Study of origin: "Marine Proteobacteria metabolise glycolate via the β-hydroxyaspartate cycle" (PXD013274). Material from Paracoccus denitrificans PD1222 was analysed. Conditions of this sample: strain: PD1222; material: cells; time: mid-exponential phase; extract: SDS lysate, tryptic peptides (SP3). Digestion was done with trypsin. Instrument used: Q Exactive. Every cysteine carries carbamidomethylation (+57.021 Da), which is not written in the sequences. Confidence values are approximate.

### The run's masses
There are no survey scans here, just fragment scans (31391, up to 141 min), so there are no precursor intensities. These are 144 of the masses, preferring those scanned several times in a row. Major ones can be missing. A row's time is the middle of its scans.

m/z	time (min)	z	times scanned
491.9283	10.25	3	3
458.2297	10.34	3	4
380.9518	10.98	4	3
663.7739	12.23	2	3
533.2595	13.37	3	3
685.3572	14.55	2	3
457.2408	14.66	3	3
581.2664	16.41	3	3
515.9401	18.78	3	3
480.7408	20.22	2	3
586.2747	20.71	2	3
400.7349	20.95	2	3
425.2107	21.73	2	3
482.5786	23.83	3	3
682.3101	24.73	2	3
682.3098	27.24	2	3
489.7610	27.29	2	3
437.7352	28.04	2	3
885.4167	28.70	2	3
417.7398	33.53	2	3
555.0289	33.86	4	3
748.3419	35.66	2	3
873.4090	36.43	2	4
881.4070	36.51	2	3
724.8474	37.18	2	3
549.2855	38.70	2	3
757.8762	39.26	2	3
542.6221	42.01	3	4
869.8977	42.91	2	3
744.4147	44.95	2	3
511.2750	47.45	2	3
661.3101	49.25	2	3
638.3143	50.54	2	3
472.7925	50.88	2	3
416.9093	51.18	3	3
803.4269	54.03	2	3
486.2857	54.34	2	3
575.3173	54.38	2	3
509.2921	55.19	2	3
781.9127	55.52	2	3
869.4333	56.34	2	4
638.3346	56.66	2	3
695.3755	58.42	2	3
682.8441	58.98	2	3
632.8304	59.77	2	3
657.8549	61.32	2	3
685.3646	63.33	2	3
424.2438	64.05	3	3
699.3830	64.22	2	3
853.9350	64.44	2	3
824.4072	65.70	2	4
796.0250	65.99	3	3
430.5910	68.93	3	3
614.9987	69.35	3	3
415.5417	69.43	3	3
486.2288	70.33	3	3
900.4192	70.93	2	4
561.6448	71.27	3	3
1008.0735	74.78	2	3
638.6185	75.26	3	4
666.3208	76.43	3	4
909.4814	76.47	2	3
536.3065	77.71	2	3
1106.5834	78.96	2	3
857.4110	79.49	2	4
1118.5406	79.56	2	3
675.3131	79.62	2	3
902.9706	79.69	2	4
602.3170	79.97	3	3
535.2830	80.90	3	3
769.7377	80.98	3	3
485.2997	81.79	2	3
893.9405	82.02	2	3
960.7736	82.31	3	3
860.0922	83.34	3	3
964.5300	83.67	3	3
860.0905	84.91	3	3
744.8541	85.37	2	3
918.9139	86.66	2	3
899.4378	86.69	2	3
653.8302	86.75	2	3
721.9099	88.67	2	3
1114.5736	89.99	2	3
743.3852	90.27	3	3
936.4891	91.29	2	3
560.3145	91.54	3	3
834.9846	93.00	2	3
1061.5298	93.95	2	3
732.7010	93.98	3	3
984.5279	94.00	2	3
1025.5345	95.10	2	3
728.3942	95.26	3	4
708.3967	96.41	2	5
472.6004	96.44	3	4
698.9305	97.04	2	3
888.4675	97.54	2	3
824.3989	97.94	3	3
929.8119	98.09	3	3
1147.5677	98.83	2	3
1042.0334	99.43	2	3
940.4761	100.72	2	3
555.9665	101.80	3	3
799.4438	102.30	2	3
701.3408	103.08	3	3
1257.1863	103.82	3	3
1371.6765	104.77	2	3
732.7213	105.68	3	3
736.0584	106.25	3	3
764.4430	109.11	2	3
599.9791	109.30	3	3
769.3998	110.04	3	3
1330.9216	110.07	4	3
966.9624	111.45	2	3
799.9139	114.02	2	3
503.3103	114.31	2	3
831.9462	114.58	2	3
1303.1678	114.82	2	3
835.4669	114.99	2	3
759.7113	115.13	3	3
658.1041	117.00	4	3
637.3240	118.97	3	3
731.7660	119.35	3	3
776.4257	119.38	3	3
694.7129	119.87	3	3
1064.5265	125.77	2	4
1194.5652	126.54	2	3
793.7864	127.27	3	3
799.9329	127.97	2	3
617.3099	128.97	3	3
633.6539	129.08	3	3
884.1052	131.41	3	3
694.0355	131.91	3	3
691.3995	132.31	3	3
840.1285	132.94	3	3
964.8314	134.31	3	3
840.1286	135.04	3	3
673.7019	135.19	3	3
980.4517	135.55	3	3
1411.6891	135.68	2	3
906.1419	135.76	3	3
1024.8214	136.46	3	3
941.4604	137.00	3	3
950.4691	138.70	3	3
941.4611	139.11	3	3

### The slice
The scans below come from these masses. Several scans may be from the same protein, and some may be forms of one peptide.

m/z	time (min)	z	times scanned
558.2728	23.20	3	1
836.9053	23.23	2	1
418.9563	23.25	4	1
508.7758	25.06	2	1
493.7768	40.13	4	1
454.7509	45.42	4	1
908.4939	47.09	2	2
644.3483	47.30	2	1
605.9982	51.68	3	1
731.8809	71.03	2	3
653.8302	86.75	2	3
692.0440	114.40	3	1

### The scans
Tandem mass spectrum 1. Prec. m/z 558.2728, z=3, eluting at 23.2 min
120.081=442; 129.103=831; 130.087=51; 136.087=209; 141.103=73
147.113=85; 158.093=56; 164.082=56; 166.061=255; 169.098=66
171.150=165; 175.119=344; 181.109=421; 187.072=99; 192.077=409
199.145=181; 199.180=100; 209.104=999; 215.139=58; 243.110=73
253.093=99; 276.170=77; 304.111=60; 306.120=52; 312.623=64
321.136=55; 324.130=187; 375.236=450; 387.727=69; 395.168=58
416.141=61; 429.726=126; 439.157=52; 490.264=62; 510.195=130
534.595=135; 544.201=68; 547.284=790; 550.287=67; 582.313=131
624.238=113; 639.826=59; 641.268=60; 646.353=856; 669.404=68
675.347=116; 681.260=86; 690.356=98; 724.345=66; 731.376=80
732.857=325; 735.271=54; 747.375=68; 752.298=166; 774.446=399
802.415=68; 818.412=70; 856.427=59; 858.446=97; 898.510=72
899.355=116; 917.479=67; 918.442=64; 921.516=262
Explained peaks: 175.119: y1+, 375.236: y3+, 490.264: y4+, 547.284: y5+, 646.353: y6+, 774.446: y7+, 387.727: y7++, 921.516: y8+, 582.313: y10++, 639.826: y11++, 675.347: y12++, 732.857: y13++, 534.595: y14+++, 209.104: b2+, 324.130: b3+, 395.168: b4+, 510.195: b5+, 624.238: b6+, 312.623: b6++, 752.298: b7+, 158.093: y1-NH3+, 724.345: y13-NH3++, 306.120: b3-H2O+, 304.111: b6-NH3++, 735.271: b7-NH3+, 181.109: a2+, 187.072: internal-DA, 243.110: internal-NQ, 253.093: internal-HD, 276.170: internal-FK, 416.141: internal-DADN, 439.157: internal-HDAD, 120.081: imm F
Top candidate: AHDADNQFKVGDTVR - 99%

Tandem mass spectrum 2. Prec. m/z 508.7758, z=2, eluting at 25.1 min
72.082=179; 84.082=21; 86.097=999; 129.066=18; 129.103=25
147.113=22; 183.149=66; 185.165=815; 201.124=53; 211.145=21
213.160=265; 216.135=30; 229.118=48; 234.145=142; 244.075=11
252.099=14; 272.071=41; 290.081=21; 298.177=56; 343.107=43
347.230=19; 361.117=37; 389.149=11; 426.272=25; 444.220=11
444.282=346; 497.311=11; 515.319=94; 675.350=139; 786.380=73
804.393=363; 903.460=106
Explained peaks: 147.113: y1+, 234.145: y2+, 347.230: y3+, 444.282: y4+, 515.319: y5+, 675.350: y6+, 804.393: y7+, 903.460: y8+, 213.160: b2+, 129.103: y1-H2O+, 216.135: y2-H2O+, 426.272: y4-H2O+, 497.311: y5-H2O+, 786.380: y7-H2O+, 185.165: a2+, 183.149: internal-PI-CO, 201.124: internal-IS, 211.145: internal-PI, 229.118: internal-VE, 272.071: internal-EC-H2O, 290.081: internal-EC, 298.177: internal-PIS, 343.107: internal-ECA-H2O, 361.117: internal-ECA, 389.149: internal-VEC, 72.082: imm V, 84.082: imm K-NH3, 86.097: imm L/I
Top candidate: IVECAPISK - 99%

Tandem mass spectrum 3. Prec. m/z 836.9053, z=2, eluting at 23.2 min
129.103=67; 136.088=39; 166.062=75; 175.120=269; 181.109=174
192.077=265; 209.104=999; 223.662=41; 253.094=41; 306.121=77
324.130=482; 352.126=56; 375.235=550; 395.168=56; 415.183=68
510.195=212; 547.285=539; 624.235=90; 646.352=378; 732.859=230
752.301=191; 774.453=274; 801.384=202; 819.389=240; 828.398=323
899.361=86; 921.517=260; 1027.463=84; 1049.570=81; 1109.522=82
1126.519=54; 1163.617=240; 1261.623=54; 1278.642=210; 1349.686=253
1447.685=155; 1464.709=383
The same neutral mass as scan 1, in a different charge state and at about the same time. The peaks in common include scan 1's b7+, y1+, y3+, y5+, y6+, y7+, y8+ and y13++.
Explained peaks: 175.120: y1+, 375.235: y3+, 547.285: y5+, 646.352: y6+, 774.453: y7+, 921.517: y8+, 1049.570: y9+, 1163.617: y10+, 1278.642: y11+, 1349.686: y12+, 1464.709: y13+, 732.859: y13++, 801.384: y14++, 209.104: b2+, 324.130: b3+, 395.168: b4+, 510.195: b5+, 624.235: b6+, 752.301: b7+, 899.361: b8+, 1027.463: b9+, 1126.519: b10+, 1261.623: y11-NH3+, 1447.685: y13-NH3+, 306.121: b3-H2O+, 181.109: a2+, 828.398: precursor-NH3++, 253.094: internal-HD
Top candidate: AHDADNQFKVGDTVR - 99%

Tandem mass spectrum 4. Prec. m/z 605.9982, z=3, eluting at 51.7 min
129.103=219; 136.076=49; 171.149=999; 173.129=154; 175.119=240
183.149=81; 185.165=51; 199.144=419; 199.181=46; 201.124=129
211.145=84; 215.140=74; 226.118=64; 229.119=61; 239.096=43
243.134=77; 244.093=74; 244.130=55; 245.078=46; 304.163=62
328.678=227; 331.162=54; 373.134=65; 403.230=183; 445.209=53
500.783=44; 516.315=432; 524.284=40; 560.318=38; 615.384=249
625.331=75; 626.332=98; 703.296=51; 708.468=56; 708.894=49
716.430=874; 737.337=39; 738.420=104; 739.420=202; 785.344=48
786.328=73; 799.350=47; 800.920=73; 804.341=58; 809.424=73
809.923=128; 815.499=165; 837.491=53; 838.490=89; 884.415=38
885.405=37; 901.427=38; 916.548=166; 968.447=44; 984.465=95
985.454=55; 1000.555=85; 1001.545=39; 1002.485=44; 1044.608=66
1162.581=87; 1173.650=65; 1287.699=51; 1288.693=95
Explained peaks: 175.119: y1+, 304.163: y2+, 403.230: y3+, 516.315: y4+, 615.384: y5+, 716.430: y6+, 815.499: y7+, 916.548: y8+, 1044.608: y9+, 1173.650: y10+, 1287.699: y11+, 809.424: y14++, 199.144: b2+, 800.920: y14-NH3++, 625.331: b6-H2O+, 984.465: b9-NH3+, 171.149: a2+, 173.129: internal-TV-CO, 201.124: internal-TV, 229.119: internal-VE, 244.093: internal-NE, 244.130: internal-DK, 331.162: internal-SDK, 809.923: y14++ M+1
Top candidate: VVSDKNEQTVTVLVER - 99%

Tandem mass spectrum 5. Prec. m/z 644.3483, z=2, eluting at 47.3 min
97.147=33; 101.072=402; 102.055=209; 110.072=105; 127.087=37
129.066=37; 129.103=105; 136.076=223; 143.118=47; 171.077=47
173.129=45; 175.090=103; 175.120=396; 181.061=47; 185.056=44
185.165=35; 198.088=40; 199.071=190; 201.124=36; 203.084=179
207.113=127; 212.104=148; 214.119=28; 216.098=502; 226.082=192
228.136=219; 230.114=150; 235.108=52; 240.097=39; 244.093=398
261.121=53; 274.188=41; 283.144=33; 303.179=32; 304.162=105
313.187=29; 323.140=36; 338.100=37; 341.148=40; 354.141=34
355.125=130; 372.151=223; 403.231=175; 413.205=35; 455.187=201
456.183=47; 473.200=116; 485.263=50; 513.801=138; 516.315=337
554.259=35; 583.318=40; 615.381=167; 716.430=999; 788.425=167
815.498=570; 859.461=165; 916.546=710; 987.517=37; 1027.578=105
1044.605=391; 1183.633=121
Compared with scan 4, this peptide measures about 528.29 Da lighter. The peaks in common include that scan's y2+, y3+, y4+, y5+, y6+, y7+, y8+ and y9+.
Explained peaks: 175.120: y1+, 304.162: y2+, 403.231: y3+, 516.315: y4+, 615.381: y5+, 716.430: y6+, 815.498: y7+, 916.546: y8+, 1044.605: y9+, 244.093: b2+, 372.151: b3+, 473.200: b4+, 1027.578: y9-NH3+, 513.801: y9-H2O++, 226.082: b2-H2O+, 354.141: b3-H2O+, 355.125: b3-NH3+, 455.187: b4-H2O+, 554.259: b5-H2O+, 216.098: a2+, 173.129: internal-TV-CO, 201.124: internal-TV, 212.104: internal-QT-H2O, 230.114: internal-QT, 101.072: imm Q, 102.055: imm E
Top candidate: NEQTVTVLVER - 99%
Likely interfering peptide: AMVQAASEVVAGR, charge 2, m/z 644.83; its peaks: 203.084: b2+, 303.179: y3+, 788.425: y8+, 859.461: y9+, 987.517: y10+

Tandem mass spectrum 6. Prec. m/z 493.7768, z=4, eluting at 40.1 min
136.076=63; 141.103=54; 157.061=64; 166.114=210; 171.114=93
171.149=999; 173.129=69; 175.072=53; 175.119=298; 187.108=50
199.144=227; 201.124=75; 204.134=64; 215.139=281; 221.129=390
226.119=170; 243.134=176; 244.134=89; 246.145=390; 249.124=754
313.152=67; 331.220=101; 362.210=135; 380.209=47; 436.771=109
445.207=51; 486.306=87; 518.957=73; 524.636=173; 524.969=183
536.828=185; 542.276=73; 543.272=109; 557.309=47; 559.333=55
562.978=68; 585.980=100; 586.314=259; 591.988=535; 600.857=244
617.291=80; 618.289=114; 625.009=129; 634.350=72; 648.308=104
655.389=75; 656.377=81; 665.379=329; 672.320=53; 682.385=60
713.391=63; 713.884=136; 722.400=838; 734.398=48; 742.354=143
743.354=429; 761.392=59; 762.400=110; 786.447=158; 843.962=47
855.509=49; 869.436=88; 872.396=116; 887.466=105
Against scan 4, this peptide measures about 156.11 Da heavier. The peaks in common include scan 4's b2+ and y1+. Moved by the same mass: scan 4's y3+ to 559.333 (y4+ here).
Explained peaks: 175.119: y1+, 331.220: y2+, 166.114: y2++, 559.333: y4+, 436.771: y7++, 486.306: y8++, 536.828: y9++, 600.857: y10++, 665.379: y11++, 722.400: y12++, 786.447: y13++, 524.636: y13+++, 843.962: y14++, 562.978: y14+++, 591.988: y15+++, 625.009: y16+++, 199.144: b2+, 655.389: y5-NH3+, 855.509: y7-NH3+, 656.377: y11-H2O++, 713.391: y12-H2O++, 713.884: y12-NH3++, 542.276: b10-NH3++, 171.149: a2+, 173.129: internal-TV-CO, 187.108: internal-VS, 201.124: internal-TV, 445.207: internal-SDKN, 524.969: y13+++ M+1
Top candidate: VVSDKNEQTVTVLVERR - 99%

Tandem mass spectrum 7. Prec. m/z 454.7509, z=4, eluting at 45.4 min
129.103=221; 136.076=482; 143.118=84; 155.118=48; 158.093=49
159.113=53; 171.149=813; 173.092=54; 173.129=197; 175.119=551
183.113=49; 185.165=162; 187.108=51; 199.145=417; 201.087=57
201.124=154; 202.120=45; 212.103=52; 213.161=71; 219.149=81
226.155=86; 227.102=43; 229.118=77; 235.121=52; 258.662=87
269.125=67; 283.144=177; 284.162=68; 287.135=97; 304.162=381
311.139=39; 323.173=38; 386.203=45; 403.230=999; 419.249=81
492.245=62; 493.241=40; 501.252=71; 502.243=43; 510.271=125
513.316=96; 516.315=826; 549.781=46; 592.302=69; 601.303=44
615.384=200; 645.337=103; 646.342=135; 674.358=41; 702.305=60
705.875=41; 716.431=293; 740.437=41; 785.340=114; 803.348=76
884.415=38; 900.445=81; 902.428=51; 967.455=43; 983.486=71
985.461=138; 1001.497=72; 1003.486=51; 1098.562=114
The same neutral mass as scan 4, at another charge, but 6 min earlier. Shared peaks include that scan's b2+, y1+, y2+, y3+, y4+, y5+ and y6+.
Explained peaks: 175.119: y1+, 304.162: y2+, 403.230: y3+, 202.120: y3++, 516.315: y4+, 258.662: y4++, 615.384: y5+, 716.431: y6+, 199.145: b2+, 900.445: b8+, 1001.497: b9+, 501.252: b9++, 601.303: b11++, 158.093: y1-NH3+, 287.135: y2-NH3+, 386.203: y3-NH3+, 983.486: b9-H2O+, 492.245: b9-H2O++, 592.302: b11-H2O++, 171.149: a2+, 159.113: internal-VS-CO, 173.129: internal-TV-CO, 183.113: internal-TV-H2O, 185.165: internal-VL-CO, 187.108: internal-VS, 201.124: internal-TV, 213.161: internal-VL, 229.118: internal-VE
Top candidate: VVSDKNEQTVTVLVER - 99%

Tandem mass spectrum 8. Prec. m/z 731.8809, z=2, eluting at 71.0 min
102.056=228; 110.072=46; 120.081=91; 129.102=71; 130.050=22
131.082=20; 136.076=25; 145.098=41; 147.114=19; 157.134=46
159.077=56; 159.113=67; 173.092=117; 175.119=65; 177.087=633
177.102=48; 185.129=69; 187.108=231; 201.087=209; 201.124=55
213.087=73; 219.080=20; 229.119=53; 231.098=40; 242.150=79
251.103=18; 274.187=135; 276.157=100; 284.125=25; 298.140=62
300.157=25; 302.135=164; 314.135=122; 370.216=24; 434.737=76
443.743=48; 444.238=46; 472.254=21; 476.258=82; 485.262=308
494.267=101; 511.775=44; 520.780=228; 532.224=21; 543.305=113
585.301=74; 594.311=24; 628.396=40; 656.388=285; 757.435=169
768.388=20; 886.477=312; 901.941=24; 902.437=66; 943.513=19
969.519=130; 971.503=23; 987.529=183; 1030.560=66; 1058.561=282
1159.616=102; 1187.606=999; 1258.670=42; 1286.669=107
Explained peaks: 177.087: y2+, 276.157: y3+, 444.238: b3+, 543.305: b4+, 656.388: b5+, 757.435: b6+, 886.477: b7+, 443.743: b7++, 987.529: b8+, 494.267: b8++, 1058.561: b9+, 1187.606: b10+, 594.311: b10++, 1286.669: b11+, 159.077: y2-H2O+, 902.437: y9-H2O+, 370.216: b6-H2O++, 434.737: b7-H2O++, 969.519: b8-H2O+, 485.262: b8-H2O++, 520.780: b9-H2O++, 585.301: b10-H2O++, 628.396: a5+, 1159.616: a10+, 145.098: internal-TA-CO, 159.113: internal-VS-CO, 173.092: internal-TA, 187.108: internal-VS, 201.087: internal-AE, 201.124: internal-TV, 213.087: internal-TE-H2O, 229.119: internal-EV, 231.098: internal-TE, 284.125: internal-ETA-H2O, 300.157: internal-AEV, 302.135: internal-ETA, 102.056: imm E
Top candidate: RWTVLTETAEVSA - 99%

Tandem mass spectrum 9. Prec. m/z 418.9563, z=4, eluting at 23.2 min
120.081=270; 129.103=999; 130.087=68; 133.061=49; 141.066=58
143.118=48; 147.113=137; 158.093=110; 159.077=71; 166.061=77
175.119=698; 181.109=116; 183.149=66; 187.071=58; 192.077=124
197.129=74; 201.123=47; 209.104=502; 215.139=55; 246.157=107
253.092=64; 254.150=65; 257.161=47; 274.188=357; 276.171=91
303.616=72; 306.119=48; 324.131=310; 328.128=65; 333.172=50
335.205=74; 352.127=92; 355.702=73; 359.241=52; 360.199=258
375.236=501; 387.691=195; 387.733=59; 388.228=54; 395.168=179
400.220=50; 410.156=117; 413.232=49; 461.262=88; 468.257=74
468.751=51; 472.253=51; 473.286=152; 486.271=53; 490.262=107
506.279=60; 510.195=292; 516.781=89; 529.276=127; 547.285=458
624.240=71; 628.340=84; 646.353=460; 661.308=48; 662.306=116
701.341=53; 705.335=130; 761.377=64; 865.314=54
The same neutral mass as scan 3, at another charge and at about the same time. The peaks in common include scan 3's b3+, b4+, b5+, b6+, y1+, y3+, y5+ and y6+.
Explained peaks: 175.119: y1+, 274.188: y2+, 375.236: y3+, 490.262: y4+, 547.285: y5+, 646.353: y6+, 461.262: y8++, 209.104: b2+, 324.131: b3+, 395.168: b4+, 510.195: b5+, 624.240: b6+, 158.093: y1-NH3+, 257.161: y2-NH3+, 472.253: y4-H2O+, 529.276: y5-H2O+, 628.340: y6-H2O+, 516.781: y9-NH3++, 306.119: b3-H2O+, 303.616: b6-H2O++, 181.109: a2+, 159.077: internal-DA-CO, 187.071: internal-DA, 201.123: internal-TV, 253.092: internal-HD, 276.171: internal-FK, 400.220: internal-KVGD, 120.081: imm F
Top candidate: AHDADNQFKVGDTVR - 99%

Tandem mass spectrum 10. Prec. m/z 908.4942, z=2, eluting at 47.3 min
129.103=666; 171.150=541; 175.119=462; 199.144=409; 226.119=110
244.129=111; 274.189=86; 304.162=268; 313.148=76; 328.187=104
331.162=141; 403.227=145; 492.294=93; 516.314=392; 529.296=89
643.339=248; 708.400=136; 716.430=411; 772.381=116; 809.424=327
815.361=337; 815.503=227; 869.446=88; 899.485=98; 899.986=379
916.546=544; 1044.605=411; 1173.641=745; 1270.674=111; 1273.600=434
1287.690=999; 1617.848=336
The same neutral mass as scan 7, in a different charge state, but 2 min later. Recurring here: scan 7's b2+, y1+, y2+, y3+, y4+ and y6+.
Explained peaks: 175.119: y1+, 304.162: y2+, 403.227: y3+, 516.314: y4+, 716.430: y6+, 815.503: y7+, 916.546: y8+, 1044.605: y9+, 1173.641: y10+, 1287.690: y11+, 708.400: y12++, 1617.848: y14+, 809.424: y14++, 199.144: b2+, 529.296: b5+, 643.339: b6+, 772.381: b7+, 1270.674: y11-NH3+, 171.150: a2+, 899.485: precursor-H2O++, 899.986: precursor-NH3++, 244.129: internal-DK, 313.148: internal-SDK-H2O, 331.162: internal-SDK
Top candidate: VVSDKNEQTVTVLVER - 99%

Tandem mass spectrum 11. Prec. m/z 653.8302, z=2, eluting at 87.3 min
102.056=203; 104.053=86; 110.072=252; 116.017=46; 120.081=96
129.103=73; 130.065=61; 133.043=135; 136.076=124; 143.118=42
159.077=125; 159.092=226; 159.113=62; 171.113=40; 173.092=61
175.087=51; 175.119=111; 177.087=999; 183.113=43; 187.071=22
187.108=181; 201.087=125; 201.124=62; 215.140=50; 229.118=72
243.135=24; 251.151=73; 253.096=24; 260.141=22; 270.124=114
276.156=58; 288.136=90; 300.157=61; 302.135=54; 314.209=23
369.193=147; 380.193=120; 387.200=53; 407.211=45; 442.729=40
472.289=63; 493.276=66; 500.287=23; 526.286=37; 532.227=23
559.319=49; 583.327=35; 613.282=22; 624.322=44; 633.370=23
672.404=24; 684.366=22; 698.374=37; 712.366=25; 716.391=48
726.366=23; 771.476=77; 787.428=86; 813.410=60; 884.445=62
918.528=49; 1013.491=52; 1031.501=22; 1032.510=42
Relative to scan 8, the neutral mass is about 156.10 Da lighter. Recurring here: that scan's y2+ and y3+. Moved by the same mass: scan 8's b3+ to 288.136 (b2+ here), b4+ to 387.200 (b3+ here), b5+ to 500.287 (b4+ here), b10+ to 1031.501 (b9+ here).
Explained peaks: 177.087: y2+, 276.156: y3+, 288.136: b2+, 387.200: b3+, 500.287: b4+, 1031.501: b9+, 159.077: y2-H2O+, 270.124: b2-H2O+, 369.193: b3-H2O+, 583.327: b5-H2O+, 712.366: b6-H2O+, 813.410: b7-H2O+, 884.445: b8-H2O+, 1013.491: b9-H2O+, 260.141: a2+, 472.289: a4+, 300.157: internal-AEV, 302.135: internal-ETA, 314.209: internal-TVL, 102.056: imm E, 159.092: imm W
Top candidate: WTVLTETAEVSA - 90%

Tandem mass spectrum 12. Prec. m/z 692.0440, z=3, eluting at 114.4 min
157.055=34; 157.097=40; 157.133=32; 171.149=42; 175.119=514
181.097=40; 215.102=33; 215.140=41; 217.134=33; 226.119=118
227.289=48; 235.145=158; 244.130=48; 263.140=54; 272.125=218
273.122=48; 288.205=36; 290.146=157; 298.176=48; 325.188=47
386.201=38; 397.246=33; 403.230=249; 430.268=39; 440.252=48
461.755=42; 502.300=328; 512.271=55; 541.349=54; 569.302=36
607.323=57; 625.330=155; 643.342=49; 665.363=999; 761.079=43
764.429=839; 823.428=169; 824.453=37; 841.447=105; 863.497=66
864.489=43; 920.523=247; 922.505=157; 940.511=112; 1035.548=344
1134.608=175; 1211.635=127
Explained peaks: 175.119: y1+, 290.146: y2+, 403.230: y3+, 502.300: y4+, 665.363: y5+, 764.429: y6+, 863.497: y7+, 920.523: y8+, 157.097: b2+, 244.130: b3+, 643.342: b8+, 841.447: b10+, 940.511: b11+, 273.122: y2-NH3+, 386.201: y3-NH3+, 226.119: b3-H2O+, 440.252: b5-H2O+, 625.330: b8-H2O+, 823.428: b10-H2O+, 922.505: b11-H2O+, 215.140: internal-TI, 235.145: internal-VY-CO, 263.140: internal-VY, 298.176: internal-PTV, 397.246: internal-PTVV
Top candidate: VGSTIGGAPTVVNGVVYVLDR picked at isotope +1 - 90%

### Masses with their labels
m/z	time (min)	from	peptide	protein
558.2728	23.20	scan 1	AHDADNQFKVGDTVR	rpsQ
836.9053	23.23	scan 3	AHDADNQFKVGDTVR	rpsQ
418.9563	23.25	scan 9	AHDADNQFKVGDTVR	rpsQ
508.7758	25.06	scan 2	IVECAPISK	rpsQ
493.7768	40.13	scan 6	VVSDKNEQTVTVLVERR	rpsQ
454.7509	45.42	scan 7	VVSDKNEQTVTVLVER	rpsQ
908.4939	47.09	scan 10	VVSDKNEQTVTVLVER	rpsQ
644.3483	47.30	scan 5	NEQTVTVLVER	rpsQ
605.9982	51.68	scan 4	VVSDKNEQTVTVLVER	rpsQ
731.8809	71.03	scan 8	RWTVLTETAEVSA	rpsQ
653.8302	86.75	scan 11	WTVLTETAEVSA	rpsQ
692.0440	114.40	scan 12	VGSTIGGAPTVVNGVVYVLDR picked at isotope +1	Pyrrolo-quinoline quinone (A1B4R9)

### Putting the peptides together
- Scans 1, 2, 3, 4, 5, 6, 7, 8, 9, 10 and 11: 7 peptides of Small ribosomal subunit protein uS17 (rpsQ, A1B036). These scans cover residues 10-26, 44-67 and 70-82 of its 82 residues.